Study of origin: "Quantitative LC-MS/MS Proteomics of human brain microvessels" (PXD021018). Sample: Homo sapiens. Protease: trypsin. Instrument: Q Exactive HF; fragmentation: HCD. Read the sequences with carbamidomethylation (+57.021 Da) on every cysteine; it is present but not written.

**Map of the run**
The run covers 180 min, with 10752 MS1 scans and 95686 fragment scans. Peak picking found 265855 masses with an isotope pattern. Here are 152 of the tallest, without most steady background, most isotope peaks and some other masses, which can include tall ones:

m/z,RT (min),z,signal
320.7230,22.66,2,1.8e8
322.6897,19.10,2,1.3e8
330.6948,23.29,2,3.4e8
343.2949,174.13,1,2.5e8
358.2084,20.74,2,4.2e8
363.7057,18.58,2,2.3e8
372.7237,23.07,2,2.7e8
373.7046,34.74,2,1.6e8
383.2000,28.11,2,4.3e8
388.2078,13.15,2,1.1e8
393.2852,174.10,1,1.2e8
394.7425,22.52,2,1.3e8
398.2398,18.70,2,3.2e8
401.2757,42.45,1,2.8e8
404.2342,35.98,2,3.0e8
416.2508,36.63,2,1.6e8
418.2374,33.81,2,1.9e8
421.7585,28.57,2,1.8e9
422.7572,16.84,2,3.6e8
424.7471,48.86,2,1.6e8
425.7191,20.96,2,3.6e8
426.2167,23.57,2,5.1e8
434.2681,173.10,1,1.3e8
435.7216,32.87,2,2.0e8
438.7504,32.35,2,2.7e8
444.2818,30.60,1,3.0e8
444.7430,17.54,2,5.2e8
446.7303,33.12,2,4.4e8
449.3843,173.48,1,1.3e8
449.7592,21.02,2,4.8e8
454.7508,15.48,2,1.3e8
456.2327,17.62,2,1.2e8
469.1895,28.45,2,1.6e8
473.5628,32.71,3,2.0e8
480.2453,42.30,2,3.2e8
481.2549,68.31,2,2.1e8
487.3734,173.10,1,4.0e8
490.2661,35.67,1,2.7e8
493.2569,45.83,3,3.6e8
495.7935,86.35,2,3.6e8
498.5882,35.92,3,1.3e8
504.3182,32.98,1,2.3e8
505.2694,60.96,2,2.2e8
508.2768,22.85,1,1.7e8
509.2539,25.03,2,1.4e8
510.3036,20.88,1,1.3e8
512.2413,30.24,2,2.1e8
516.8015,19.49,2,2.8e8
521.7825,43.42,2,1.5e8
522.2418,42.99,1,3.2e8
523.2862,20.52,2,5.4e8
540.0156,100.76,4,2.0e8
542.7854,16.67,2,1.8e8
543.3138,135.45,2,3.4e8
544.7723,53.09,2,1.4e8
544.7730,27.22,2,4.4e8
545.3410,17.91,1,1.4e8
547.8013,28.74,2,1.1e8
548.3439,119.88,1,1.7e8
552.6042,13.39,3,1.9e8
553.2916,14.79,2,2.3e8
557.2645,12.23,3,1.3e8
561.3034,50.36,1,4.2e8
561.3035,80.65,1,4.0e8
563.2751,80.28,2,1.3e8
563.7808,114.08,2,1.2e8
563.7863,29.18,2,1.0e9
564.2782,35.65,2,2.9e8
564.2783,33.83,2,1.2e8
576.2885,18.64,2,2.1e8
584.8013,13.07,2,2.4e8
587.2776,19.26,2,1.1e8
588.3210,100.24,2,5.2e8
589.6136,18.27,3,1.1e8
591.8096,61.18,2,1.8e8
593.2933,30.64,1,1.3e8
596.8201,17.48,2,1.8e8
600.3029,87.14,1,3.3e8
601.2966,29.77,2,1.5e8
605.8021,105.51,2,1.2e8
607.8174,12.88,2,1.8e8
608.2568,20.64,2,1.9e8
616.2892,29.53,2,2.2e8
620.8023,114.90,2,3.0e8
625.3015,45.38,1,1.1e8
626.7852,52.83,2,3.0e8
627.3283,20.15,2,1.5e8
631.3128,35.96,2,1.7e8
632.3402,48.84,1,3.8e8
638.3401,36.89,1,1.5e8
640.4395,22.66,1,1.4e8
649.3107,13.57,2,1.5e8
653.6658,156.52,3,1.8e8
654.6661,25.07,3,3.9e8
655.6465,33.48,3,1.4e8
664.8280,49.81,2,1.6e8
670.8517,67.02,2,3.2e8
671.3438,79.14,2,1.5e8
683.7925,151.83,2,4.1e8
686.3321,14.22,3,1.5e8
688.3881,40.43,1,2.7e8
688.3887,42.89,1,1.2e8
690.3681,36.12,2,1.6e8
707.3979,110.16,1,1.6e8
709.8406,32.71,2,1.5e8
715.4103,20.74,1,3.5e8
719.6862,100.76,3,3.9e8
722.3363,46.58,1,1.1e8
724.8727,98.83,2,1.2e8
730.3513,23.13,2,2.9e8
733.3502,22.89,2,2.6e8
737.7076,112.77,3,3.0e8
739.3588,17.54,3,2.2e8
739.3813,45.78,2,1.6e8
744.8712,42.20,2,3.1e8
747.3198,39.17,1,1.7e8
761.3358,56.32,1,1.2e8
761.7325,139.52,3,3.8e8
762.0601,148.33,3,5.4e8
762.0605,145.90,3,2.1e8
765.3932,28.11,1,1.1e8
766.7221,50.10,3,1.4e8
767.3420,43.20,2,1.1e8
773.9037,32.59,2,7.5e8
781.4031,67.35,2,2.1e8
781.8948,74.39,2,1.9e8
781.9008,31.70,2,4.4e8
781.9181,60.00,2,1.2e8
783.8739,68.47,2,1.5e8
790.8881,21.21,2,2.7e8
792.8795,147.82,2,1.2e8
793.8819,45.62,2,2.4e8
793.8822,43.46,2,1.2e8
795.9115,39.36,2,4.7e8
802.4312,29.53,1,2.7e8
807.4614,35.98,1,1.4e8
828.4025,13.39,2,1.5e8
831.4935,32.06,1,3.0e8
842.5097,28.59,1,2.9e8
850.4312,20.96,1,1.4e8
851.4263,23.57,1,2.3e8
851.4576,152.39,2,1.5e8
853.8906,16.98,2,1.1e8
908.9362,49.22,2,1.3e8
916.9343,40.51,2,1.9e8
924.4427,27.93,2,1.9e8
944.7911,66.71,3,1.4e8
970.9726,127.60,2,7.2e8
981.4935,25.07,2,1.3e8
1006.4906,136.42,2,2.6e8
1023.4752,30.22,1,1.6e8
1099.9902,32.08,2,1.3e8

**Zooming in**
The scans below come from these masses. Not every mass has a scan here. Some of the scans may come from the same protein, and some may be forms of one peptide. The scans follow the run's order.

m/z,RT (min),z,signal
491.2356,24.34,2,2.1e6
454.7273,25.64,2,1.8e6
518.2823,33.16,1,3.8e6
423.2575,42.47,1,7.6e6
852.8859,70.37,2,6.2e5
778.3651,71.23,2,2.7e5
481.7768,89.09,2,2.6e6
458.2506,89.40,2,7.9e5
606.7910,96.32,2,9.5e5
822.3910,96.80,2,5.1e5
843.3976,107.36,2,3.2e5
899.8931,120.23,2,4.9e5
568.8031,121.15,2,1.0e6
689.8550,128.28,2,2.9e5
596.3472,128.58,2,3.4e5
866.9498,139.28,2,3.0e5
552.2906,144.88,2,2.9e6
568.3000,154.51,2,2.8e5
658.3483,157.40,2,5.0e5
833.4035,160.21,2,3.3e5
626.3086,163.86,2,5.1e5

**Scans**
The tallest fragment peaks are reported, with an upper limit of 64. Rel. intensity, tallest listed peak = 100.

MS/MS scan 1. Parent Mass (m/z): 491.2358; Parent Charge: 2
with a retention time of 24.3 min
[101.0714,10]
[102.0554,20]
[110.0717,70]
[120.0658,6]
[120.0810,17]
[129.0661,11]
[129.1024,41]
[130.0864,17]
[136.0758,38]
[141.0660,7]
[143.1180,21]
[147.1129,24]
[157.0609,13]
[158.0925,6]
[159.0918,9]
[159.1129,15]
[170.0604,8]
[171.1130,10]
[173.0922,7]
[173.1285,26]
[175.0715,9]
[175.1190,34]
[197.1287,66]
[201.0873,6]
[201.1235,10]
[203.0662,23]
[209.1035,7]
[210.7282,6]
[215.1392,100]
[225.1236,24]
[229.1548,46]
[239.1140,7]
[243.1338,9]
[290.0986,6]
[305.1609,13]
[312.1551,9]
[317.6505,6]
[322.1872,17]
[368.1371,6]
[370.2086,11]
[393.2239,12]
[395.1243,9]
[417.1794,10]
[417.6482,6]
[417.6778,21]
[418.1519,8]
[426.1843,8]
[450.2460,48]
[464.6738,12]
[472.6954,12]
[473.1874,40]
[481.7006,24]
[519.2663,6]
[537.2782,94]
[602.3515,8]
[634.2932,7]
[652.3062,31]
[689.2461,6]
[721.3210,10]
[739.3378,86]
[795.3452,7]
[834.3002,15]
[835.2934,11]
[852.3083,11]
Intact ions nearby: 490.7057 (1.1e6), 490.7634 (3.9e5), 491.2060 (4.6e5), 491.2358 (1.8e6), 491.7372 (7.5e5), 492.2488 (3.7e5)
Assignment: ELSDSGAFR
Conf.: 99%
Peak annotations:
[101.0714,10] = internal-GA-CO
[102.0554,20] = a1
[110.0717,70] = unknown
[120.0658,6] = unknown
[120.0810,17] = immonium F
[129.0661,11] = internal-GA
[129.1024,41] = unknown
[130.0864,17] = unknown
[136.0758,38] = unknown
[141.0660,7] = unknown
[143.1180,21] = unknown
[147.1129,24] = unknown
[157.0609,13] = unknown
[158.0925,6] = y1-NH3
[159.0918,9] = unknown
[159.1129,15] = unknown
[170.0604,8] = unknown
[171.1130,10] = unknown
[173.0922,7] = unknown
[173.1285,26] = internal-LS-CO
[175.0715,9] = internal-SD-CO
[175.1190,34] = y1
[197.1287,66] = unknown
[201.0873,6] = unknown
[201.1235,10] = internal-LS
[203.0662,23] = internal-SD
[209.1035,7] = unknown
[210.7282,6] = unknown
[215.1392,100] = a2
[225.1236,24] = b2-H2O
[229.1548,46] = unknown
[239.1140,7] = unknown
[243.1338,9] = b2
[290.0986,6] = internal-SDS
[305.1609,13] = y2-NH3
[312.1551,9] = b3-H2O
[317.6505,6] = y6-H2O++
[322.1872,17] = y2
[368.1371,6] = unknown
[370.2086,11] = unknown
[393.2239,12] = y3
[395.1243,9] = unknown
[417.1794,10] = unknown
[417.6482,6] = unknown
[417.6778,21] = unknown
[418.1519,8] = unknown
[426.1843,8] = unknown
[450.2460,48] = y4
[464.6738,12] = unknown
[472.6954,12] = unknown
[473.1874,40] = unknown
[481.7006,24] = unknown
[519.2663,6] = y5-H2O
[537.2782,94] = y5
[602.3515,8] = unknown
[634.2932,7] = y6-H2O
[652.3062,31] = y6
[689.2461,6] = unknown
[721.3210,10] = y7-H2O
[739.3378,86] = y7
[795.3452,7] = unknown
[834.3002,15] = unknown
[835.2934,11] = unknown
[852.3083,11] = unknown

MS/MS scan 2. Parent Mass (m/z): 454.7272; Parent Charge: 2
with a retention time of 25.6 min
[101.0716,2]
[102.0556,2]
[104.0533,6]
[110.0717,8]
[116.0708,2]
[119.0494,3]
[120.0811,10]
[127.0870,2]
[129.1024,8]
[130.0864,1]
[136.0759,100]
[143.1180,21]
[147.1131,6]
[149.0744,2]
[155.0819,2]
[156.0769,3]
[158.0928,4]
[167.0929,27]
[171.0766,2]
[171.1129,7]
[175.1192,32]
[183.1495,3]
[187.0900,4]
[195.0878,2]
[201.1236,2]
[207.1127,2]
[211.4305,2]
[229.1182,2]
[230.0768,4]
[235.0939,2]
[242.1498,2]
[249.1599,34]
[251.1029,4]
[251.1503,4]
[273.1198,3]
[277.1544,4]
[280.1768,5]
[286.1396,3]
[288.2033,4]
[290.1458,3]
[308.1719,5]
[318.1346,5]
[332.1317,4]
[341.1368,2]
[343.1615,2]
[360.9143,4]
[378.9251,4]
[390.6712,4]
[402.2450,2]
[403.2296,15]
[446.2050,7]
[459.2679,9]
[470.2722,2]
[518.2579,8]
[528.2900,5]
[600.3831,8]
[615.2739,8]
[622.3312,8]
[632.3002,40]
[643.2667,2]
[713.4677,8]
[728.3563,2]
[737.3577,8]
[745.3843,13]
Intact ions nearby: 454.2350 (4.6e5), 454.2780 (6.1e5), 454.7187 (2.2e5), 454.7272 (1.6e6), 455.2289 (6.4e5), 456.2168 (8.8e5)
Assignment: YLNDLDR
Conf.: 99%
Peak annotations:
[101.0716,2] = unknown
[102.0556,2] = unknown
[104.0533,6] = unknown
[110.0717,8] = unknown
[116.0708,2] = unknown
[119.0494,3] = unknown
[120.0811,10] = unknown
[127.0870,2] = unknown
[129.1024,8] = unknown
[130.0864,1] = unknown
[136.0759,100] = immonium Y
[143.1180,21] = unknown
[147.1131,6] = unknown
[149.0744,2] = unknown
[155.0819,2] = unknown
[156.0769,3] = unknown
[158.0928,4] = y1-NH3
[167.0929,27] = unknown
[171.0766,2] = unknown
[171.1129,7] = unknown
[175.1192,32] = y1
[183.1495,3] = unknown
[187.0900,4] = unknown
[195.0878,2] = unknown
[201.1236,2] = internal-DL-CO
[207.1127,2] = unknown
[211.4305,2] = unknown
[229.1182,2] = internal-DL
[230.0768,4] = internal-ND
[235.0939,2] = unknown
[242.1498,2] = unknown
[249.1599,34] = a2
[251.1029,4] = unknown
[251.1503,4] = unknown
[273.1198,3] = y2-NH3
[277.1544,4] = b2
[280.1768,5] = unknown
[286.1396,3] = unknown
[288.2033,4] = unknown
[290.1458,3] = y2
[308.1719,5] = unknown
[318.1346,5] = unknown
[332.1317,4] = unknown
[341.1368,2] = unknown
[343.1615,2] = internal-LND
[360.9143,4] = unknown
[378.9251,4] = unknown
[390.6712,4] = unknown
[402.2450,2] = unknown
[403.2296,15] = y3
[446.2050,7] = unknown
[459.2679,9] = unknown
[470.2722,2] = unknown
[518.2579,8] = y4
[528.2900,5] = unknown
[600.3831,8] = unknown
[615.2739,8] = y5-NH3
[622.3312,8] = unknown
[632.3002,40] = y5
[643.2667,2] = unknown
[713.4677,8] = unknown
[728.3563,2] = y6-NH3
[737.3577,8] = unknown
[745.3843,13] = y6

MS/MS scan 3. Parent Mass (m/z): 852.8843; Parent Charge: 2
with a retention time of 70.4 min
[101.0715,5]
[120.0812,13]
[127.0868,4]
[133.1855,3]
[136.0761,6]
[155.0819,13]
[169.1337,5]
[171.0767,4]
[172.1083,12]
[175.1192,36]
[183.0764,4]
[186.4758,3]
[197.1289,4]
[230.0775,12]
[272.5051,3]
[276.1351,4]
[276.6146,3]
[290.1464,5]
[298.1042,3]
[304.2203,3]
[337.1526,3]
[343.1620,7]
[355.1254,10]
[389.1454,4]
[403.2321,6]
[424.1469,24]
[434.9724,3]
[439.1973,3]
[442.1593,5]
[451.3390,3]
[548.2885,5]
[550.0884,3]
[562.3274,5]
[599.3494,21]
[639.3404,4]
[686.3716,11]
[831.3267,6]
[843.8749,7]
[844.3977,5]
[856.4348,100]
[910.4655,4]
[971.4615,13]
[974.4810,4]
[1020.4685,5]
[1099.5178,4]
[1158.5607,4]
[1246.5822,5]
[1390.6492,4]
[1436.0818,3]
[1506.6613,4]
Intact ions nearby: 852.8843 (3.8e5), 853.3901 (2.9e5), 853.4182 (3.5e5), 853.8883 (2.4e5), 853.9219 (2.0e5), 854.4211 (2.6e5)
Assignment: QADGSFQDPCPVLDR
Conf.: 99%
Peak annotations:
[101.0715,5] = a1
[120.0812,13] = immonium F
[127.0868,4] = unknown
[133.1855,3] = unknown
[136.0761,6] = unknown
[155.0819,13] = unknown
[169.1337,5] = internal-PV-CO
[171.0767,4] = unknown
[172.1083,12] = a2
[175.1192,36] = y1
[183.0764,4] = b2-NH3
[186.4758,3] = unknown
[197.1289,4] = internal-PV
[230.0775,12] = unknown
[272.5051,3] = unknown
[276.1351,4] = internal-FQ
[276.6146,3] = unknown
[290.1464,5] = y2
[298.1042,3] = b3-NH3
[304.2203,3] = unknown
[337.1526,3] = unknown
[343.1620,7] = unknown
[355.1254,10] = b4-NH3
[389.1454,4] = unknown
[403.2321,6] = y3
[424.1469,24] = unknown
[434.9724,3] = unknown
[439.1973,3] = unknown
[442.1593,5] = b5-NH3
[451.3390,3] = unknown
[548.2885,5] = unknown
[550.0884,3] = unknown
[562.3274,5] = unknown
[599.3494,21] = y5
[639.3404,4] = unknown
[686.3716,11] = unknown
[831.3267,6] = b8-H2O
[843.8749,7] = p-H2O++
[844.3977,5] = unknown
[856.4348,100] = y7
[910.4655,4] = unknown
[971.4615,13] = y8
[974.4810,4] = unknown
[1020.4685,5] = unknown
[1099.5178,4] = y9
[1158.5607,4] = unknown
[1246.5822,5] = y10
[1390.6492,4] = y12
[1436.0818,3] = unknown
[1506.6613,4] = unknown

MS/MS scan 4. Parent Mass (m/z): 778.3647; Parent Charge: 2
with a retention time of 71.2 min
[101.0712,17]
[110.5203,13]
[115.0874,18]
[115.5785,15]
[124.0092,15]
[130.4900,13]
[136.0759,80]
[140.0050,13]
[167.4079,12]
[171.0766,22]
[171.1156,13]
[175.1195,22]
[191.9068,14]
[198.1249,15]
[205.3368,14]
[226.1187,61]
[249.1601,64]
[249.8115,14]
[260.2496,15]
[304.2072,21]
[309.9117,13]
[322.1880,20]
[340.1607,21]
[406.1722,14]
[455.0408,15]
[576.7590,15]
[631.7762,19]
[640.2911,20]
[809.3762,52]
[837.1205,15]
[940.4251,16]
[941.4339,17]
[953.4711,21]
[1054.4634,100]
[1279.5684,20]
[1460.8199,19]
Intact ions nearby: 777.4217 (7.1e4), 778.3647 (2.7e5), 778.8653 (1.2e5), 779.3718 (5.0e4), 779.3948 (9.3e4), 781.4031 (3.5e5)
Assignment: YLPQNMTQEEFR
Conf.: 99%
Peak annotations:
[101.0712,17] = immonium Q
[110.5203,13] = unknown
[115.0874,18] = unknown
[115.5785,15] = unknown
[124.0092,15] = unknown
[130.4900,13] = unknown
[136.0759,80] = immonium Y
[140.0050,13] = unknown
[167.4079,12] = unknown
[171.0766,22] = unknown
[171.1156,13] = unknown
[175.1195,22] = y1
[191.9068,14] = unknown
[198.1249,15] = internal-PQ-CO
[205.3368,14] = unknown
[226.1187,61] = internal-PQ
[249.1601,64] = a2
[249.8115,14] = unknown
[260.2496,15] = unknown
[304.2072,21] = unknown
[309.9117,13] = unknown
[322.1880,20] = y2
[340.1607,21] = internal-PQN
[406.1722,14] = unknown
[455.0408,15] = unknown
[576.7590,15] = unknown
[631.7762,19] = y10-NH3++
[640.2911,20] = y10++
[809.3762,52] = y6
[837.1205,15] = unknown
[940.4251,16] = y7
[941.4339,17] = y7 13C
[953.4711,21] = unknown
[1054.4634,100] = y8
[1279.5684,20] = y10
[1460.8199,19] = unknown

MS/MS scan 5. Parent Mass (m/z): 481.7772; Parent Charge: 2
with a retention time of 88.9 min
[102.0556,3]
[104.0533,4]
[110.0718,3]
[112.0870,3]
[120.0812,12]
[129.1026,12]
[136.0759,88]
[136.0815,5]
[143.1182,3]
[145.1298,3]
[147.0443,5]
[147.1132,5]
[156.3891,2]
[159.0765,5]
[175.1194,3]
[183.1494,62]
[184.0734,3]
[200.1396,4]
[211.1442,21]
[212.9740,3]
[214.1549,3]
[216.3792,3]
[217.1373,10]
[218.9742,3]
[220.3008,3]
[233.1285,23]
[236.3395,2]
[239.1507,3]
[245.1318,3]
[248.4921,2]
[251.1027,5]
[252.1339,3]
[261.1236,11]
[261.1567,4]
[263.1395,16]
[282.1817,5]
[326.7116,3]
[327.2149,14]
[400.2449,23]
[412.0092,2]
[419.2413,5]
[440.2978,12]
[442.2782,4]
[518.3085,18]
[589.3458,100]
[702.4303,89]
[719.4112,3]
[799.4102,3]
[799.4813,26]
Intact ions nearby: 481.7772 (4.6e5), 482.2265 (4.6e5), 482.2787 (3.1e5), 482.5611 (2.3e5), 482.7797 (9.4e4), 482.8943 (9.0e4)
Assignment: YPLAVRPF
Conf.: 99%
Peak annotations:
[102.0556,3] = unknown
[104.0533,4] = unknown
[110.0718,3] = unknown
[112.0870,3] = immonium R-NH3
[120.0812,12] = immonium F
[129.1026,12] = unknown
[136.0759,88] = immonium Y
[136.0815,5] = unknown
[143.1182,3] = unknown
[145.1298,3] = unknown
[147.0443,5] = unknown
[147.1132,5] = unknown
[156.3891,2] = unknown
[159.0765,5] = unknown
[175.1194,3] = unknown
[183.1494,62] = internal-PL-CO
[184.0734,3] = unknown
[200.1396,4] = unknown
[211.1442,21] = internal-PL
[212.9740,3] = unknown
[214.1549,3] = unknown
[216.3792,3] = unknown
[217.1373,10] = unknown
[218.9742,3] = unknown
[220.3008,3] = unknown
[233.1285,23] = a2
[236.3395,2] = unknown
[239.1507,3] = unknown
[245.1318,3] = unknown
[248.4921,2] = unknown
[251.1027,5] = unknown
[252.1339,3] = unknown
[261.1236,11] = b2
[261.1567,4] = unknown
[263.1395,16] = y2
[282.1817,5] = internal-PLA
[326.7116,3] = unknown
[327.2149,14] = internal-AVR
[400.2449,23] = y7++
[412.0092,2] = unknown
[419.2413,5] = y3
[440.2978,12] = internal-LAVR
[442.2782,4] = unknown
[518.3085,18] = y4
[589.3458,100] = y5
[702.4303,89] = y6
[719.4112,3] = unknown
[799.4102,3] = unknown
[799.4813,26] = y7

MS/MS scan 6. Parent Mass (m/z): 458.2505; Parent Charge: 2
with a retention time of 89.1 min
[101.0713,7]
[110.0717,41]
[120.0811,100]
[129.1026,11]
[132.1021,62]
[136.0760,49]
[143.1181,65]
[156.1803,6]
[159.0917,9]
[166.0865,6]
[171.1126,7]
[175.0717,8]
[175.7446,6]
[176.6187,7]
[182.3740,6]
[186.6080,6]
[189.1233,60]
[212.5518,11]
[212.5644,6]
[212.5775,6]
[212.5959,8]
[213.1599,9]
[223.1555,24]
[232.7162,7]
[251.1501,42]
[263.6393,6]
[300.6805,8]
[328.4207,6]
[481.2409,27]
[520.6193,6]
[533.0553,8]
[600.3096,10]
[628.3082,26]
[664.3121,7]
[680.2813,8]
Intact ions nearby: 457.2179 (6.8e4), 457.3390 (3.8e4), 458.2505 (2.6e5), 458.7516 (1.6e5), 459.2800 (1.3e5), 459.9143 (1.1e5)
Assignment: HLTEFVGL
Conf.: 98%
Peak annotations:
[101.0713,7] = unknown
[110.0717,41] = immonium H
[120.0811,100] = immonium F
[129.1026,11] = unknown
[132.1021,62] = y1
[136.0760,49] = unknown
[143.1181,65] = unknown
[156.1803,6] = unknown
[159.0917,9] = unknown
[166.0865,6] = unknown
[171.1126,7] = y2-H2O
[175.0717,8] = unknown
[175.7446,6] = unknown
[176.6187,7] = unknown
[182.3740,6] = unknown
[186.6080,6] = unknown
[189.1233,60] = y2
[212.5518,11] = unknown
[212.5644,6] = unknown
[212.5775,6] = unknown
[212.5959,8] = unknown
[213.1599,9] = unknown
[223.1555,24] = a2
[232.7162,7] = unknown
[251.1501,42] = b2
[263.6393,6] = unknown
[300.6805,8] = unknown
[328.4207,6] = unknown
[481.2409,27] = b4
[520.6193,6] = unknown
[533.0553,8] = unknown
[600.3096,10] = a5
[628.3082,26] = b5
[664.3121,7] = unknown
[680.2813,8] = unknown

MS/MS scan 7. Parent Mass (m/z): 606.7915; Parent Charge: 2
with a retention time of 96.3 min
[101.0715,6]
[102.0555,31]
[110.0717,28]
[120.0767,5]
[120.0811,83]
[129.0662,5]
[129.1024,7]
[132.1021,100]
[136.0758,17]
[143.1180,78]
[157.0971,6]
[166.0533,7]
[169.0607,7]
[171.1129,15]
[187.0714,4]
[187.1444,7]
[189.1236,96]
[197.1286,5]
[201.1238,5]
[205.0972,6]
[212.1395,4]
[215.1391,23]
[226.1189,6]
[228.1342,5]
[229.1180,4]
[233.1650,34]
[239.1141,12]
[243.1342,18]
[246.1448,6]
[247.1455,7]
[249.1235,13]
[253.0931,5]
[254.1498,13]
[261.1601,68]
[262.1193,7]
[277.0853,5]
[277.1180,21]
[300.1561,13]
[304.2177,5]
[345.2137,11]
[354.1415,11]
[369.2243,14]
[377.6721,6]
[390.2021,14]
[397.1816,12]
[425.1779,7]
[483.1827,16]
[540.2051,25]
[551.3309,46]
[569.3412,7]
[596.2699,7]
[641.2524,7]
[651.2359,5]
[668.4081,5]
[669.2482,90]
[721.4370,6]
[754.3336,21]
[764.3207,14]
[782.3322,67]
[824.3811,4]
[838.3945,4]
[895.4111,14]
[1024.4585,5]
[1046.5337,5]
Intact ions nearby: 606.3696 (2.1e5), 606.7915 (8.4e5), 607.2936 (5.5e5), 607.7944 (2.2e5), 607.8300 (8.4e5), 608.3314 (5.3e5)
Assignment: ADTHDEILEGL
Conf.: 99%
Peak annotations:
[101.0715,6] = unknown
[102.0555,31] = immonium E
[110.0717,28] = immonium H
[120.0767,5] = unknown
[120.0811,83] = unknown
[129.0662,5] = unknown
[129.1024,7] = unknown
[132.1021,100] = y1
[136.0758,17] = unknown
[143.1180,78] = unknown
[157.0971,6] = unknown
[166.0533,7] = unknown
[169.0607,7] = b2-H2O
[171.1129,15] = y2-H2O
[187.0714,4] = b2
[187.1444,7] = unknown
[189.1236,96] = y2
[197.1286,5] = unknown
[201.1238,5] = unknown
[205.0972,6] = unknown
[212.1395,4] = unknown
[215.1391,23] = unknown
[226.1189,6] = unknown
[228.1342,5] = unknown
[229.1180,4] = unknown
[233.1650,34] = unknown
[239.1141,12] = unknown
[243.1342,18] = unknown
[246.1448,6] = unknown
[247.1455,7] = unknown
[249.1235,13] = unknown
[253.0931,5] = unknown
[254.1498,13] = unknown
[261.1601,68] = unknown
[262.1193,7] = unknown
[277.0853,5] = unknown
[277.1180,21] = unknown
[300.1561,13] = y3-H2O
[304.2177,5] = unknown
[345.2137,11] = unknown
[354.1415,11] = internal-DTH
[369.2243,14] = unknown
[377.6721,6] = unknown
[390.2021,14] = unknown
[397.1816,12] = a4
[425.1779,7] = b4
[483.1827,16] = internal-THDE
[540.2051,25] = b5
[551.3309,46] = unknown
[569.3412,7] = unknown
[596.2699,7] = unknown
[641.2524,7] = a6
[651.2359,5] = b6-H2O
[668.4081,5] = unknown
[669.2482,90] = b6
[721.4370,6] = unknown
[754.3336,21] = a7
[764.3207,14] = b7-H2O
[782.3322,67] = b7
[824.3811,4] = unknown
[838.3945,4] = unknown
[895.4111,14] = b8
[1024.4585,5] = b9
[1046.5337,5] = unknown

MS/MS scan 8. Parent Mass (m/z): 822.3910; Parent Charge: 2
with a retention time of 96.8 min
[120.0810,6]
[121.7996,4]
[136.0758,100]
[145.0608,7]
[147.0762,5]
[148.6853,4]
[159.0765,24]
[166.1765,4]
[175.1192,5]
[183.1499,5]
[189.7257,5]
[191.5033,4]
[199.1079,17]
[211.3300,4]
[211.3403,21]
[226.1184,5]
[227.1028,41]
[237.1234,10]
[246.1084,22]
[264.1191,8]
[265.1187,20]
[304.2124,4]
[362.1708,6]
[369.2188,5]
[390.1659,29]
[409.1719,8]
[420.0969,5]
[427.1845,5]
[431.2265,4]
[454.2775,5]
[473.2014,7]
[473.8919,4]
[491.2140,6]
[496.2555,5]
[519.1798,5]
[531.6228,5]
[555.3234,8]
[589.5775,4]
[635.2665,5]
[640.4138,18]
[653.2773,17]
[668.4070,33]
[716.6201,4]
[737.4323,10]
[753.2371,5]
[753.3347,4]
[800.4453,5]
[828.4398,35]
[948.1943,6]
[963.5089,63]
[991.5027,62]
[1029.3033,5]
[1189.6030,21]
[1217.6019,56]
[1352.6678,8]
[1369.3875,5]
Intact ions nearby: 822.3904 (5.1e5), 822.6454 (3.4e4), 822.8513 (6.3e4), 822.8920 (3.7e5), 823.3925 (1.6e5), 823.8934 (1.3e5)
Assignment: RSPLTICYPEYTGS
Conf.: 99%
Peak annotations:
[120.0810,6] = unknown
[121.7996,4] = unknown
[136.0758,100] = immonium Y
[145.0608,7] = y2-H2O
[147.0762,5] = unknown
[148.6853,4] = unknown
[159.0765,24] = internal-TG
[166.1765,4] = unknown
[175.1192,5] = unknown
[183.1499,5] = unknown
[189.7257,5] = unknown
[191.5033,4] = unknown
[199.1079,17] = internal-PE-CO
[211.3300,4] = unknown
[211.3403,21] = unknown
[226.1184,5] = unknown
[227.1028,41] = internal-PE
[237.1234,10] = internal-YT-CO
[246.1084,22] = y3-H2O
[264.1191,8] = y3
[265.1187,20] = internal-YT
[304.2124,4] = unknown
[362.1708,6] = unknown
[369.2188,5] = unknown
[390.1659,29] = internal-YPE
[409.1719,8] = y4-H2O
[420.0969,5] = unknown
[427.1845,5] = y4
[431.2265,4] = unknown
[454.2775,5] = b4
[473.2014,7] = unknown
[473.8919,4] = unknown
[491.2140,6] = internal-PEYT
[496.2555,5] = b8++
[519.1798,5] = unknown
[531.6228,5] = unknown
[555.3234,8] = b5
[589.5775,4] = unknown
[635.2665,5] = y6-H2O
[640.4138,18] = a6
[653.2773,17] = y6
[668.4070,33] = b6
[716.6201,4] = unknown
[737.4323,10] = unknown
[753.2371,5] = unknown
[753.3347,4] = unknown
[800.4453,5] = a7
[828.4398,35] = b7
[948.1943,6] = unknown
[963.5089,63] = a8
[991.5027,62] = b8
[1029.3033,5] = unknown
[1189.6030,21] = a10
[1217.6019,56] = b10
[1352.6678,8] = unknown
[1369.3875,5] = unknown

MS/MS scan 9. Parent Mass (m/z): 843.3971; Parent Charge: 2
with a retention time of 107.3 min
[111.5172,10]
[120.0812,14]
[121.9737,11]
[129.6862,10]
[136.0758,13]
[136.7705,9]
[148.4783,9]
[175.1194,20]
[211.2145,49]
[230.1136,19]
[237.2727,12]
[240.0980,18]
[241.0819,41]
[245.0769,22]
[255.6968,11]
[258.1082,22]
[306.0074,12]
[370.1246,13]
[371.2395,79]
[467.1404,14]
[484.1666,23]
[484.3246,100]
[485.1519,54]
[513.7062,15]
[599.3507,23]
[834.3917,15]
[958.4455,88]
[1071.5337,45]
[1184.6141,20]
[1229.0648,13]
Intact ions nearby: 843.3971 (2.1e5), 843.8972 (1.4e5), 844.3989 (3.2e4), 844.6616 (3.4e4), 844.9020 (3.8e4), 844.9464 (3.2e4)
Assignment: QEEDLIDEDDIPVR
Conf.: 99%
Peak annotations:
[111.5172,10] = unknown
[120.0812,14] = unknown
[121.9737,11] = unknown
[129.6862,10] = unknown
[136.0758,13] = unknown
[136.7705,9] = unknown
[148.4783,9] = unknown
[175.1194,20] = y1
[211.2145,49] = unknown
[230.1136,19] = a2
[237.2727,12] = unknown
[240.0980,18] = b2-H2O
[241.0819,41] = b2-NH3
[245.0769,22] = internal-ED
[255.6968,11] = unknown
[258.1082,22] = b2
[306.0074,12] = unknown
[370.1246,13] = b3-NH3
[371.2395,79] = y3
[467.1404,14] = unknown
[484.1666,23] = b4-H2O
[484.3246,100] = y4
[485.1519,54] = b4-NH3
[513.7062,15] = unknown
[599.3507,23] = y5
[834.3917,15] = p-H2O++
[958.4455,88] = y8
[1071.5337,45] = y9
[1184.6141,20] = y10
[1229.0648,13] = unknown

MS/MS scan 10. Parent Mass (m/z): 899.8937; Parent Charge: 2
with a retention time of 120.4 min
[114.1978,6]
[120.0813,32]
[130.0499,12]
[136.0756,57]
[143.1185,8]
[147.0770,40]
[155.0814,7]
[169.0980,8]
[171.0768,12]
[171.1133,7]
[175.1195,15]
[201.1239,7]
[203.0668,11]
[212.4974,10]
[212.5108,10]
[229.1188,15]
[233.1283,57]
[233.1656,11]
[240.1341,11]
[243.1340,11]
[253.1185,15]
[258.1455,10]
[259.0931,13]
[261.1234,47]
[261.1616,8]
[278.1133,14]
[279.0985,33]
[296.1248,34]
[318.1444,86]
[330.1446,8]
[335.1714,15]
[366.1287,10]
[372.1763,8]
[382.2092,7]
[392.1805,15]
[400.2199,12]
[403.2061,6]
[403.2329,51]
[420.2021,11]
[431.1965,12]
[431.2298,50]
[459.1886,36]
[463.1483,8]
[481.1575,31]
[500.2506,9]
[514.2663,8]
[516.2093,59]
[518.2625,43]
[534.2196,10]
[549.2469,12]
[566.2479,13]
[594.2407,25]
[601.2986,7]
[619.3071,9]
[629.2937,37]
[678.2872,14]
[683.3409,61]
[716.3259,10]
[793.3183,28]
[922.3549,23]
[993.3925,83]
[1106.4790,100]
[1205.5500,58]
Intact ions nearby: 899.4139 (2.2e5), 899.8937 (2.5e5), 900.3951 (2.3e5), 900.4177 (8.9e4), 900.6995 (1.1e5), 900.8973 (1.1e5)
Assignment: SDYDLVLAEDEEMNR
Conf.: 99%
Peak annotations:
[114.1978,6] = unknown
[120.0813,32] = unknown
[130.0499,12] = unknown
[136.0756,57] = immonium Y
[143.1185,8] = unknown
[147.0770,40] = unknown
[155.0814,7] = unknown
[169.0980,8] = unknown
[171.0768,12] = unknown
[171.1133,7] = unknown
[175.1195,15] = y1
[201.1239,7] = unknown
[203.0668,11] = b2
[212.4974,10] = unknown
[212.5108,10] = unknown
[229.1188,15] = unknown
[233.1283,57] = unknown
[233.1656,11] = unknown
[240.1341,11] = unknown
[243.1340,11] = unknown
[253.1185,15] = unknown
[258.1455,10] = unknown
[259.0931,13] = unknown
[261.1234,47] = unknown
[261.1616,8] = unknown
[278.1133,14] = unknown
[279.0985,33] = unknown
[296.1248,34] = unknown
[318.1444,86] = unknown
[330.1446,8] = unknown
[335.1714,15] = unknown
[366.1287,10] = b3
[372.1763,8] = unknown
[382.2092,7] = unknown
[392.1805,15] = internal-YDL
[400.2199,12] = unknown
[403.2061,6] = unknown
[403.2329,51] = unknown
[420.2021,11] = y3
[431.1965,12] = unknown
[431.2298,50] = unknown
[459.1886,36] = unknown
[463.1483,8] = b4-H2O
[481.1575,31] = b4
[500.2506,9] = unknown
[514.2663,8] = unknown
[516.2093,59] = unknown
[518.2625,43] = unknown
[534.2196,10] = unknown
[549.2469,12] = y4
[566.2479,13] = a5
[594.2407,25] = b5
[601.2986,7] = unknown
[619.3071,9] = unknown
[629.2937,37] = unknown
[678.2872,14] = y5
[683.3409,61] = unknown
[716.3259,10] = unknown
[793.3183,28] = y6
[922.3549,23] = y7
[993.3925,83] = y8
[1106.4790,100] = y9
[1205.5500,58] = y10

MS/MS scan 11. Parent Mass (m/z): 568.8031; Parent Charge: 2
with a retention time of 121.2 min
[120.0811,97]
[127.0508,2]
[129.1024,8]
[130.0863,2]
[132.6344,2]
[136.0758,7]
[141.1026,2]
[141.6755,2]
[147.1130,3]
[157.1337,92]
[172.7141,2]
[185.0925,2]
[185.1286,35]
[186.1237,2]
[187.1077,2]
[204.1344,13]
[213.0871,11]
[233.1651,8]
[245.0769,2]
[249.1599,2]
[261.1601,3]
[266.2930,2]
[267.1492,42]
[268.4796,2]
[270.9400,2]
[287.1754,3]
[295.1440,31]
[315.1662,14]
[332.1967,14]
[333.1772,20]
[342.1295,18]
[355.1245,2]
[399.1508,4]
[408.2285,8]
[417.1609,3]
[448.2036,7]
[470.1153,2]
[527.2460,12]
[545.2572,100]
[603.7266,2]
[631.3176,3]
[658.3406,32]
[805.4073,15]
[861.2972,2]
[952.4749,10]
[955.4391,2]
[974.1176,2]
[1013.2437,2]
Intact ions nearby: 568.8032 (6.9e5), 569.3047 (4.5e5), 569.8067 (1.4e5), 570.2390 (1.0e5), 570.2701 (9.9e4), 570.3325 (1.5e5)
Assignment: AIFFLPDEGK
Conf.: 99%
Peak annotations:
[120.0811,97] = immonium F
[127.0508,2] = unknown
[129.1024,8] = y1-H2O
[130.0863,2] = y1-NH3
[132.6344,2] = unknown
[136.0758,7] = unknown
[141.1026,2] = unknown
[141.6755,2] = unknown
[147.1130,3] = y1
[157.1337,92] = a2
[172.7141,2] = unknown
[185.0925,2] = internal-PD-CO
[185.1286,35] = b2
[186.1237,2] = y2-H2O
[187.1077,2] = y2-NH3
[204.1344,13] = y2
[213.0871,11] = internal-PD
[233.1651,8] = internal-IF-CO
[245.0769,2] = internal-DE
[249.1599,2] = unknown
[261.1601,3] = internal-IF
[266.2930,2] = unknown
[267.1492,42] = internal-FF-CO
[268.4796,2] = unknown
[270.9400,2] = unknown
[287.1754,3] = unknown
[295.1440,31] = internal-FF
[315.1662,14] = y3-H2O
[332.1967,14] = b3
[333.1772,20] = y3
[342.1295,18] = internal-PDE
[355.1245,2] = unknown
[399.1508,4] = internal-PDEG
[408.2285,8] = internal-IFF
[417.1609,3] = unknown
[448.2036,7] = y4
[470.1153,2] = unknown
[527.2460,12] = y5-H2O
[545.2572,100] = y5
[603.7266,2] = unknown
[631.3176,3] = unknown
[658.3406,32] = y6
[805.4073,15] = y7
[861.2972,2] = unknown
[952.4749,10] = y8
[955.4391,2] = unknown
[974.1176,2] = unknown
[1013.2437,2] = unknown

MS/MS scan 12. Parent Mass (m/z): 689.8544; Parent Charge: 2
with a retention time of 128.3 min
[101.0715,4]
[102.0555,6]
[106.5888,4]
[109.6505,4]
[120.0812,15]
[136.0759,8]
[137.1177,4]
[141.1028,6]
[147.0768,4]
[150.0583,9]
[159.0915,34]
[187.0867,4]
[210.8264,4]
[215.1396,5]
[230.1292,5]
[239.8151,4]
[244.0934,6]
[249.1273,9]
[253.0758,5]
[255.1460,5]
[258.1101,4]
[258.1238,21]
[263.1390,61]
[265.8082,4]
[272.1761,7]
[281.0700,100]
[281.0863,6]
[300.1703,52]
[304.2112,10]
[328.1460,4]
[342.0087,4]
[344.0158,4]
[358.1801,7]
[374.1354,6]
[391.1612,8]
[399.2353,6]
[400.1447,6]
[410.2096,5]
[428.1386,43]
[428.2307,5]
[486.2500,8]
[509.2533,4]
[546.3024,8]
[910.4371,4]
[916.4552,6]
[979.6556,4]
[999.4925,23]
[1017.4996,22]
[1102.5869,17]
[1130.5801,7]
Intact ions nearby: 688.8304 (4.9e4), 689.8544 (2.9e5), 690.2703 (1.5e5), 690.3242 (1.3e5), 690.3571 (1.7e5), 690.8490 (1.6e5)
Assignment: RLEFPSGETIVM
Conf.: 99%
Peak annotations:
[101.0715,4] = unknown
[102.0555,6] = immonium E
[106.5888,4] = unknown
[109.6505,4] = unknown
[120.0812,15] = immonium F
[136.0759,8] = unknown
[137.1177,4] = unknown
[141.1028,6] = unknown
[147.0768,4] = unknown
[150.0583,9] = y1
[159.0915,34] = unknown
[187.0867,4] = unknown
[210.8264,4] = unknown
[215.1396,5] = unknown
[230.1292,5] = unknown
[239.8151,4] = unknown
[244.0934,6] = unknown
[249.1273,9] = y2
[253.0758,5] = unknown
[255.1460,5] = unknown
[258.1101,4] = unknown
[258.1238,21] = unknown
[263.1390,61] = unknown
[265.8082,4] = unknown
[272.1761,7] = unknown
[281.0700,100] = unknown
[281.0863,6] = unknown
[300.1703,52] = unknown
[304.2112,10] = unknown
[328.1460,4] = unknown
[342.0087,4] = unknown
[344.0158,4] = unknown
[358.1801,7] = unknown
[374.1354,6] = unknown
[391.1612,8] = unknown
[399.2353,6] = b3
[400.1447,6] = unknown
[410.2096,5] = unknown
[428.1386,43] = unknown
[428.2307,5] = unknown
[486.2500,8] = unknown
[509.2533,4] = b9++
[546.3024,8] = b4
[910.4371,4] = unknown
[916.4552,6] = b8
[979.6556,4] = unknown
[999.4925,23] = b9-H2O
[1017.4996,22] = b9
[1102.5869,17] = a10
[1130.5801,7] = b10

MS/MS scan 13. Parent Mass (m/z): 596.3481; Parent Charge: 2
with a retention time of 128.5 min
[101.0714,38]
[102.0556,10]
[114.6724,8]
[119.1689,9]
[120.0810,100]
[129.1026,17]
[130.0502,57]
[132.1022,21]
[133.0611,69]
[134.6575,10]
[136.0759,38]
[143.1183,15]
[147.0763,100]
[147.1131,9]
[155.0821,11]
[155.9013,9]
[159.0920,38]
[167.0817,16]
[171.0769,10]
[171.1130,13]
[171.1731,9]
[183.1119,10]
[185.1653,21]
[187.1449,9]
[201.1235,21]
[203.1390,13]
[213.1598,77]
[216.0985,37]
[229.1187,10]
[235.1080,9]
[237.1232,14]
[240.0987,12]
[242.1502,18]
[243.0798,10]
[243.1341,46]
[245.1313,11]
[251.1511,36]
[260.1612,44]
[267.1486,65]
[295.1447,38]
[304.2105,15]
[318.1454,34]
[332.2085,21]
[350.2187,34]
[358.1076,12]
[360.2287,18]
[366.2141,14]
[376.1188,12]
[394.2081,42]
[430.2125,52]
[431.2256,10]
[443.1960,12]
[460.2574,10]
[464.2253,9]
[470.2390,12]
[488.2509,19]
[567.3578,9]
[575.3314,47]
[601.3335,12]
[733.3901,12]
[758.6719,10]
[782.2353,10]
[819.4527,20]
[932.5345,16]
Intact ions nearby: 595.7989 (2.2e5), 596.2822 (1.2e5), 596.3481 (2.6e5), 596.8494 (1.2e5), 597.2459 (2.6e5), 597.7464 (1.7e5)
Assignment: HLVPGAPFLLQ
Conf.: 99%
Peak annotations:
[101.0714,38] = immonium Q
[102.0556,10] = unknown
[114.6724,8] = unknown
[119.1689,9] = unknown
[120.0810,100] = immonium F
[129.1026,17] = unknown
[130.0502,57] = y1-NH3
[132.1022,21] = unknown
[133.0611,69] = unknown
[134.6575,10] = unknown
[136.0759,38] = unknown
[143.1183,15] = unknown
[147.0763,100] = y1
[147.1131,9] = unknown
[155.0821,11] = unknown
[155.9013,9] = unknown
[159.0920,38] = unknown
[167.0817,16] = unknown
[171.0769,10] = unknown
[171.1130,13] = unknown
[171.1731,9] = unknown
[183.1119,10] = unknown
[185.1653,21] = unknown
[187.1449,9] = unknown
[201.1235,21] = unknown
[203.1390,13] = unknown
[213.1598,77] = unknown
[216.0985,37] = unknown
[229.1187,10] = unknown
[235.1080,9] = unknown
[237.1232,14] = unknown
[240.0987,12] = unknown
[242.1502,18] = y2-H2O
[243.0798,10] = unknown
[243.1341,46] = y2-NH3
[245.1313,11] = unknown
[251.1511,36] = b2
[260.1612,44] = y2
[267.1486,65] = unknown
[295.1447,38] = unknown
[304.2105,15] = unknown
[318.1454,34] = unknown
[332.2085,21] = b3-H2O
[350.2187,34] = b3
[358.1076,12] = unknown
[360.2287,18] = unknown
[366.2141,14] = unknown
[376.1188,12] = unknown
[394.2081,42] = unknown
[430.2125,52] = unknown
[431.2256,10] = unknown
[443.1960,12] = unknown
[460.2574,10] = unknown
[464.2253,9] = unknown
[470.2390,12] = internal-PGAPF
[488.2509,19] = unknown
[567.3578,9] = unknown
[575.3314,47] = b6
[601.3335,12] = unknown
[733.3901,12] = unknown
[758.6719,10] = unknown
[782.2353,10] = unknown
[819.4527,20] = b8
[932.5345,16] = b9

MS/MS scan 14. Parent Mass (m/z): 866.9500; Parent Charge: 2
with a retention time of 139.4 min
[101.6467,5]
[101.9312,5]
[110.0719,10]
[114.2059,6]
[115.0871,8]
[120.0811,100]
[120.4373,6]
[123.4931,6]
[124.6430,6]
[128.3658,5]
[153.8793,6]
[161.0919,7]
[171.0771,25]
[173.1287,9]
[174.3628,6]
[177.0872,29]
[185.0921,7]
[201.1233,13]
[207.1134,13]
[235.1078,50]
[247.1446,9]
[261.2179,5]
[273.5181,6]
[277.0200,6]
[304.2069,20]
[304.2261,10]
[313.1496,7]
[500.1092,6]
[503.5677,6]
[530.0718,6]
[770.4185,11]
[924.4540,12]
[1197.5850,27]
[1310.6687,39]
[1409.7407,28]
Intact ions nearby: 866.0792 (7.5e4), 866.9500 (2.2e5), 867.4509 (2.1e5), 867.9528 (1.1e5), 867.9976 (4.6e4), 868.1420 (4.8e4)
Assignment: VTSVVFHPSQDLVFSA
Conf.: 90%
Peak annotations:
[101.6467,5] = unknown
[101.9312,5] = unknown
[110.0719,10] = immonium H
[114.2059,6] = unknown
[115.0871,8] = unknown
[120.0811,100] = immonium F
[120.4373,6] = unknown
[123.4931,6] = unknown
[124.6430,6] = unknown
[128.3658,5] = unknown
[153.8793,6] = unknown
[161.0919,7] = unknown
[171.0771,25] = unknown
[173.1287,9] = a2
[174.3628,6] = unknown
[177.0872,29] = y2
[185.0921,7] = internal-PS
[201.1233,13] = b2
[207.1134,13] = internal-FS-CO
[235.1078,50] = internal-FS
[247.1446,9] = internal-VF
[261.2179,5] = unknown
[273.5181,6] = unknown
[277.0200,6] = unknown
[304.2069,20] = unknown
[304.2261,10] = unknown
[313.1496,7] = internal-PSQ
[500.1092,6] = unknown
[503.5677,6] = unknown
[530.0718,6] = unknown
[770.4185,11] = b7
[924.4540,12] = unknown
[1197.5850,27] = b11
[1310.6687,39] = b12
[1409.7407,28] = b13

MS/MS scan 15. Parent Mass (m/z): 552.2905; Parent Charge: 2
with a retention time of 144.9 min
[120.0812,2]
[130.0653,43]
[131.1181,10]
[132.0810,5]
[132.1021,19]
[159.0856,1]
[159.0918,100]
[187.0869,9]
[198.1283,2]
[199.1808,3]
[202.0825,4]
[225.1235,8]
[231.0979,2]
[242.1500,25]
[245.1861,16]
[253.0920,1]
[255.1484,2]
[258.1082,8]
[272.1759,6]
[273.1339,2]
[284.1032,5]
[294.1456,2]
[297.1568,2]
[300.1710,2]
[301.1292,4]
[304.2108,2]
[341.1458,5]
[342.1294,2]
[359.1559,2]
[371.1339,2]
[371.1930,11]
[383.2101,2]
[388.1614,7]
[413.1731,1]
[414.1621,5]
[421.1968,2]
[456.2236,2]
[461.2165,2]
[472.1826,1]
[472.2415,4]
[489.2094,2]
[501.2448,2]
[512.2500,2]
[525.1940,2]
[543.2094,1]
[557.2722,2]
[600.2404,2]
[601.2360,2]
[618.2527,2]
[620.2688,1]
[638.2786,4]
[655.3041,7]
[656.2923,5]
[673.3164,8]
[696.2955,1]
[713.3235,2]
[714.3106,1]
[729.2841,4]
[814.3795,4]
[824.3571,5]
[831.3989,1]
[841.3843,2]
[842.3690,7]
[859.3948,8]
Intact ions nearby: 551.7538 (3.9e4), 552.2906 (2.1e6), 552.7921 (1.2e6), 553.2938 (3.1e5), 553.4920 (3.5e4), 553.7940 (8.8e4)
Assignment: LQETSNWLL
Conf.: 99%
Peak annotations:
[120.0812,2] = unknown
[130.0653,43] = unknown
[131.1181,10] = unknown
[132.0810,5] = unknown
[132.1021,19] = y1
[159.0856,1] = unknown
[159.0918,100] = immonium W
[187.0869,9] = unknown
[198.1283,2] = unknown
[199.1808,3] = unknown
[202.0825,4] = internal-SN
[225.1235,8] = b2-NH3
[231.0979,2] = internal-ET
[242.1500,25] = b2
[245.1861,16] = y2
[253.0920,1] = unknown
[255.1484,2] = unknown
[258.1082,8] = internal-QE
[272.1759,6] = internal-WL-CO
[273.1339,2] = internal-NW-CO
[284.1032,5] = unknown
[294.1456,2] = unknown
[297.1568,2] = unknown
[300.1710,2] = internal-WL
[301.1292,4] = internal-NW
[304.2108,2] = unknown
[341.1458,5] = internal-QET-H2O
[342.1294,2] = unknown
[359.1559,2] = internal-QET
[371.1339,2] = unknown
[371.1930,11] = b3
[383.2101,2] = unknown
[388.1614,7] = internal-SNW
[413.1731,1] = unknown
[414.1621,5] = unknown
[421.1968,2] = unknown
[456.2236,2] = unknown
[461.2165,2] = unknown
[472.1826,1] = unknown
[472.2415,4] = b4
[489.2094,2] = internal-TSNW
[501.2448,2] = internal-SNWL
[512.2500,2] = unknown
[525.1940,2] = unknown
[543.2094,1] = unknown
[557.2722,2] = unknown
[600.2404,2] = unknown
[601.2360,2] = unknown
[618.2527,2] = unknown
[620.2688,1] = unknown
[638.2786,4] = unknown
[655.3041,7] = b6-H2O
[656.2923,5] = b6-NH3
[673.3164,8] = b6
[696.2955,1] = unknown
[713.3235,2] = unknown
[714.3106,1] = unknown
[729.2841,4] = unknown
[814.3795,4] = unknown
[824.3571,5] = unknown
[831.3989,1] = a7
[841.3843,2] = b7-H2O
[842.3690,7] = b7-NH3
[859.3948,8] = b7

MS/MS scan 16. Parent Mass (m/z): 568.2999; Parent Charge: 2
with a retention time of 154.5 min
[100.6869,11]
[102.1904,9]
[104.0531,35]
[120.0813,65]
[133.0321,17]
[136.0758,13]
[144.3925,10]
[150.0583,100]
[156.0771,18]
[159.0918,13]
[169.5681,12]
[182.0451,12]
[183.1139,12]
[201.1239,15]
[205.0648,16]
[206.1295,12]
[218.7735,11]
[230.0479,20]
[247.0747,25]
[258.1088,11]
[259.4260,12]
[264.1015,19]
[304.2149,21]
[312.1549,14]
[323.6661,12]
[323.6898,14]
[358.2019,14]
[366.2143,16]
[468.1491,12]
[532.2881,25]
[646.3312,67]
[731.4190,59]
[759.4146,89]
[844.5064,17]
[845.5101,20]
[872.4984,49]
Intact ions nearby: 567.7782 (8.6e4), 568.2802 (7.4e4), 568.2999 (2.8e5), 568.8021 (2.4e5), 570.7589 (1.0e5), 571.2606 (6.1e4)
Assignment: FRLDNLLNM
Conf.: 99%
Peak annotations:
[100.6869,11] = unknown
[102.1904,9] = unknown
[104.0531,35] = immonium M
[120.0813,65] = immonium F
[133.0321,17] = unknown
[136.0758,13] = unknown
[144.3925,10] = unknown
[150.0583,100] = y1
[156.0771,18] = unknown
[159.0918,13] = unknown
[169.5681,12] = unknown
[182.0451,12] = unknown
[183.1139,12] = unknown
[201.1239,15] = unknown
[205.0648,16] = unknown
[206.1295,12] = unknown
[218.7735,11] = unknown
[230.0479,20] = unknown
[247.0747,25] = y2-NH3
[258.1088,11] = unknown
[259.4260,12] = unknown
[264.1015,19] = y2
[304.2149,21] = unknown
[312.1549,14] = unknown
[323.6661,12] = b5++
[323.6898,14] = unknown
[358.2019,14] = unknown
[366.2143,16] = unknown
[468.1491,12] = unknown
[532.2881,25] = b4
[646.3312,67] = b5
[731.4190,59] = a6
[759.4146,89] = b6
[844.5064,17] = a7
[845.5101,20] = unknown
[872.4984,49] = b7

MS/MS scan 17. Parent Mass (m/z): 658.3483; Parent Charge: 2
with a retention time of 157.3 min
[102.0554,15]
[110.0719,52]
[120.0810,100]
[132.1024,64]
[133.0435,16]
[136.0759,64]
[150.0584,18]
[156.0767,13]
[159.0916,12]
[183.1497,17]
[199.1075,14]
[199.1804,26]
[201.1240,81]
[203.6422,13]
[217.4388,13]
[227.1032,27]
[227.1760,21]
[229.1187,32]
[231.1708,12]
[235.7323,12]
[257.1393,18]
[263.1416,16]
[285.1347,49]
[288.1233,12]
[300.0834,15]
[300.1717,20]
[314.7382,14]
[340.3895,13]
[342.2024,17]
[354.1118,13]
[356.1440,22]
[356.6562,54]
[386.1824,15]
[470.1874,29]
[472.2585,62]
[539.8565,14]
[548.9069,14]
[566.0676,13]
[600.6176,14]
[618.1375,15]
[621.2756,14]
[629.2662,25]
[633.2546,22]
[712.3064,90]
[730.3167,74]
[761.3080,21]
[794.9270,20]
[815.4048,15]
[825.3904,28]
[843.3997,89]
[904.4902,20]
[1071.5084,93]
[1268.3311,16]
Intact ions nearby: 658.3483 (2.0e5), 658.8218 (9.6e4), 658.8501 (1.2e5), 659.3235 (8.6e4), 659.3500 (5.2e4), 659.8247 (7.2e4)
Assignment: HFTNETLLDIL
Conf.: 99%
Peak annotations:
[102.0554,15] = immonium E
[110.0719,52] = immonium H
[120.0810,100] = immonium F
[132.1024,64] = y1
[133.0435,16] = unknown
[136.0759,64] = unknown
[150.0584,18] = unknown
[156.0767,13] = unknown
[159.0916,12] = unknown
[183.1497,17] = unknown
[199.1075,14] = unknown
[199.1804,26] = unknown
[201.1240,81] = internal-LD-CO
[203.6422,13] = unknown
[217.4388,13] = unknown
[227.1032,27] = unknown
[227.1760,21] = y2-H2O
[229.1187,32] = internal-LD
[231.1708,12] = unknown
[235.7323,12] = unknown
[257.1393,18] = a2
[263.1416,16] = unknown
[285.1347,49] = b2
[288.1233,12] = unknown
[300.0834,15] = unknown
[300.1717,20] = unknown
[314.7382,14] = unknown
[340.3895,13] = unknown
[342.2024,17] = y3-H2O
[354.1118,13] = unknown
[356.1440,22] = unknown
[356.6562,54] = b6-H2O++
[386.1824,15] = b3
[470.1874,29] = unknown
[472.2585,62] = unknown
[539.8565,14] = unknown
[548.9069,14] = unknown
[566.0676,13] = unknown
[600.6176,14] = unknown
[618.1375,15] = unknown
[621.2756,14] = unknown
[629.2662,25] = b5
[633.2546,22] = unknown
[712.3064,90] = b6-H2O
[730.3167,74] = b6
[761.3080,21] = unknown
[794.9270,20] = unknown
[815.4048,15] = a7
[825.3904,28] = b7-H2O
[843.3997,89] = b7
[904.4902,20] = unknown
[1071.5084,93] = b9
[1268.3311,16] = unknown

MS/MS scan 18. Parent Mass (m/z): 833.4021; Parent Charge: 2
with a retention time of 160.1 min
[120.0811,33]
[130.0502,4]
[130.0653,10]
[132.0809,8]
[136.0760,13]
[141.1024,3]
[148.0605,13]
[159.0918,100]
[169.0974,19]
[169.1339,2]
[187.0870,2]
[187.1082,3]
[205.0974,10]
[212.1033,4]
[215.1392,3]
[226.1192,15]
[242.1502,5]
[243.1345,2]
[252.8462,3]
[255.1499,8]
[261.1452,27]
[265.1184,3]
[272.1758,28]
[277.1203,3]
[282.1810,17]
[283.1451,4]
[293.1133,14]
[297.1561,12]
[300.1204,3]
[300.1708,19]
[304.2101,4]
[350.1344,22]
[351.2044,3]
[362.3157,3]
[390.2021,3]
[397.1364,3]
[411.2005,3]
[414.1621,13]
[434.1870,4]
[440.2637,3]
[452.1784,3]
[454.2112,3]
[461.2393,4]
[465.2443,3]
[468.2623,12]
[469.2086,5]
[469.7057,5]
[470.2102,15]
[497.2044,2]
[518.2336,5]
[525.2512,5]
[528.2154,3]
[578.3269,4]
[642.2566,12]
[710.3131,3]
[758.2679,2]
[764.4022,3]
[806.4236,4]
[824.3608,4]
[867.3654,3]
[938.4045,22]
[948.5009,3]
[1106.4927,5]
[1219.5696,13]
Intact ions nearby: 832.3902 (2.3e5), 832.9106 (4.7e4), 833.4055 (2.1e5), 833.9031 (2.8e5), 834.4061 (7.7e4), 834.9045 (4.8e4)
Assignment: NPSDPMPQAPALWIE
Conf.: 99%
Peak annotations:
[120.0811,33] = unknown
[130.0502,4] = y1-H2O
[130.0653,10] = unknown
[132.0809,8] = unknown
[136.0760,13] = unknown
[141.1024,3] = unknown
[148.0605,13] = y1
[159.0918,100] = immonium W
[169.0974,19] = unknown
[169.1339,2] = unknown
[187.0870,2] = unknown
[187.1082,3] = unknown
[205.0974,10] = unknown
[212.1033,4] = b2
[215.1392,3] = unknown
[226.1192,15] = unknown
[242.1502,5] = unknown
[243.1345,2] = y2-H2O
[252.8462,3] = unknown
[255.1499,8] = unknown
[261.1452,27] = y2
[265.1184,3] = unknown
[272.1758,28] = unknown
[277.1203,3] = unknown
[282.1810,17] = internal-PAL
[283.1451,4] = unknown
[293.1133,14] = unknown
[297.1561,12] = internal-PQA
[300.1204,3] = internal-PSD
[300.1708,19] = unknown
[304.2101,4] = unknown
[350.1344,22] = unknown
[351.2044,3] = unknown
[362.3157,3] = unknown
[390.2021,3] = unknown
[397.1364,3] = b4-NH3
[411.2005,3] = unknown
[414.1621,13] = b4
[434.1870,4] = unknown
[440.2637,3] = unknown
[452.1784,3] = unknown
[454.2112,3] = internal-PMPQ
[461.2393,4] = unknown
[465.2443,3] = internal-PQAPA
[468.2623,12] = internal-PALW
[469.2086,5] = unknown
[469.7057,5] = unknown
[470.2102,15] = unknown
[497.2044,2] = unknown
[518.2336,5] = unknown
[525.2512,5] = internal-PMPQA
[528.2154,3] = internal-PSDPM
[578.3269,4] = internal-PQAPAL
[642.2566,12] = b6
[710.3131,3] = unknown
[758.2679,2] = unknown
[764.4022,3] = unknown
[806.4236,4] = unknown
[824.3608,4] = unknown
[867.3654,3] = b8
[938.4045,22] = b9
[948.5009,3] = unknown
[1106.4927,5] = b11
[1219.5696,13] = b12

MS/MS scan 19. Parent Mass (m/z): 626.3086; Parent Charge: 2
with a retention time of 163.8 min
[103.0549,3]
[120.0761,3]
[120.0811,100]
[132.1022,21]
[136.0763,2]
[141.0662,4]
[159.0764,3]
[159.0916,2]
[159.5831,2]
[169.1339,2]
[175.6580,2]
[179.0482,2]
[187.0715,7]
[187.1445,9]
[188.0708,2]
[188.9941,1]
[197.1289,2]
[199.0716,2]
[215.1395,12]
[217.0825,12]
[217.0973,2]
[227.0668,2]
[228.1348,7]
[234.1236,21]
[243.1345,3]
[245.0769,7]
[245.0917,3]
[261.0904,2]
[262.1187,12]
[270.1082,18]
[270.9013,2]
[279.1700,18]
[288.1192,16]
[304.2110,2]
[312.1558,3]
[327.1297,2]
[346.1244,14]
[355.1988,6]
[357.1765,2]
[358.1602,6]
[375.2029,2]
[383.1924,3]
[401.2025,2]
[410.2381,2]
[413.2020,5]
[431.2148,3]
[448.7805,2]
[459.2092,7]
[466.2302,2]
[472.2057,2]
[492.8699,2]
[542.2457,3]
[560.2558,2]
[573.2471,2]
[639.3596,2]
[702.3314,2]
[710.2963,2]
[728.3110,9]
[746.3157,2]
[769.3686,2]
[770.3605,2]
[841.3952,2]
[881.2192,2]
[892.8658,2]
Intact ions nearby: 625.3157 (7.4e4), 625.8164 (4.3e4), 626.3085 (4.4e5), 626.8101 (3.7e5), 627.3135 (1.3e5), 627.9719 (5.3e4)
Assignment: ADTLTDEINFL
Conf.: 99%
Peak annotations:
[103.0549,3] = unknown
[120.0761,3] = unknown
[120.0811,100] = immonium F
[132.1022,21] = y1
[136.0763,2] = unknown
[141.0662,4] = unknown
[159.0764,3] = a2
[159.0916,2] = unknown
[159.5831,2] = unknown
[169.1339,2] = unknown
[175.6580,2] = unknown
[179.0482,2] = unknown
[187.0715,7] = b2
[187.1445,9] = internal-TL-CO
[188.0708,2] = unknown
[188.9941,1] = unknown
[197.1289,2] = internal-TL-H2O
[199.0716,2] = internal-DT-H2O
[215.1395,12] = internal-TL
[217.0825,12] = internal-DT
[217.0973,2] = unknown
[227.0668,2] = internal-DE-H2O
[228.1348,7] = internal-IN
[234.1236,21] = internal-NF-CO
[243.1345,3] = internal-EI
[245.0769,7] = internal-DE
[245.0917,3] = unknown
[261.0904,2] = unknown
[262.1187,12] = internal-NF
[270.1082,18] = b3-H2O
[270.9013,2] = unknown
[279.1700,18] = y2
[288.1192,16] = b3
[304.2110,2] = unknown
[312.1558,3] = unknown
[327.1297,2] = unknown
[346.1244,14] = internal-TDE
[355.1988,6] = unknown
[357.1765,2] = internal-EIN
[358.1602,6] = internal-DEI
[375.2029,2] = y3-H2O
[383.1924,3] = b4-H2O
[401.2025,2] = b4
[410.2381,2] = unknown
[413.2020,5] = unknown
[431.2148,3] = internal-DTLT
[448.7805,2] = unknown
[459.2092,7] = internal-LTDE
[466.2302,2] = unknown
[472.2057,2] = internal-DEIN
[492.8699,2] = unknown
[542.2457,3] = unknown
[560.2558,2] = unknown
[573.2471,2] = unknown
[639.3596,2] = unknown
[702.3314,2] = unknown
[710.2963,2] = unknown
[728.3110,9] = b7-H2O
[746.3157,2] = b7
[769.3686,2] = unknown
[770.3605,2] = unknown
[841.3952,2] = b8-H2O
[881.2192,2] = unknown
[892.8658,2] = unknown

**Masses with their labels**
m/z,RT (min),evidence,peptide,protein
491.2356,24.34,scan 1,ELSDSGAFR,APMAP
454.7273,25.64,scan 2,YLNDLDR,GNAI3 (or a close relative)
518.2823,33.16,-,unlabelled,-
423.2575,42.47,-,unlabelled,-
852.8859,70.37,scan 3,QADGSFQDPCPVLDR,C4A
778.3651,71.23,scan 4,YLPQNMTQEEFR,ELAVL4
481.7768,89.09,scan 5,YPLAVRPF,DARS1
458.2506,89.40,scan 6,HLTEFVGL,DARS1
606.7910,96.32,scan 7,ADTHDEILEGL,SERPINA1
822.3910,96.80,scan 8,RSPLTICYPEYTGS,GNAI3
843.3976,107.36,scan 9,QEEDLIDEDDIPVR,C4A (or a close relative)
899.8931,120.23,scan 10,SDYDLVLAEDEEMNR,GNAI3 (or a close relative)
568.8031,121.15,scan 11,AIFFLPDEGK,SERPINA1
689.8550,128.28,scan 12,RLEFPSGETIVM,SEC23IP
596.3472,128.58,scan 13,HLVPGAPFLLQ,C4A (or a close relative)
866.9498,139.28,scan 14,VTSVVFHPSQDLVFSA,PRPF19
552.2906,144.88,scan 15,LQETSNWLL,C4A (or a close relative)
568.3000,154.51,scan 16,FRLDNLLNM,ELAVL4 (or a close relative)
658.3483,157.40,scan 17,HFTNETLLDIL,SEC23IP
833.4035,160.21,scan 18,NPSDPMPQAPALWIE,C4A (or a close relative)
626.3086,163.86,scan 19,ADTLTDEINFL,"KRT6A (or a close relative), a contaminant"

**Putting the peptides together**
- Scans 2, 8 and 10: 3 peptides of Guanine nucleotide-binding protein G(i) subunit alpha-3 (GNAI3, P08754). These scans cover residues 155-161, 228-242 and 280-293 of its 354 residues. 2 of the peptides could also come from a close relative.
- Scans 3, 9, 13, 15 and 18: 5 peptides of Complement C4-A (C4A, P0C0L4). These scans cover residues 377-387, 762-775, 1100-1108, 1112-1126 and 1249-1263 of its 1744 residues. 4 of the peptides could also come from a close relative.
- Scans 4 and 16: 2 peptides of ELAV-like protein 4 (ELAVL4, P26378). These scans cover residues 57-68 and 249-257 of its 385 residues. 1 of the peptides could also come from a close relative.
- Scans 5 and 6: 2 peptides of Aspartate--tRNA ligase, cytoplasmic (DARS1, P14868). These scans cover residues 282-289 and 394-401 of its 501 residues.
- Scans 7 and 11: 2 peptides of Alpha-1-antitrypsin (SERPINA1, P01009). These scans cover residues 94-104 and 274-283 of its 418 residues.
- Scans 12 and 17: 2 peptides of SEC23-interacting protein (SEC23IP, Q9Y6Y8). These scans cover residues 382-393 and 530-540 of its 1000 residues.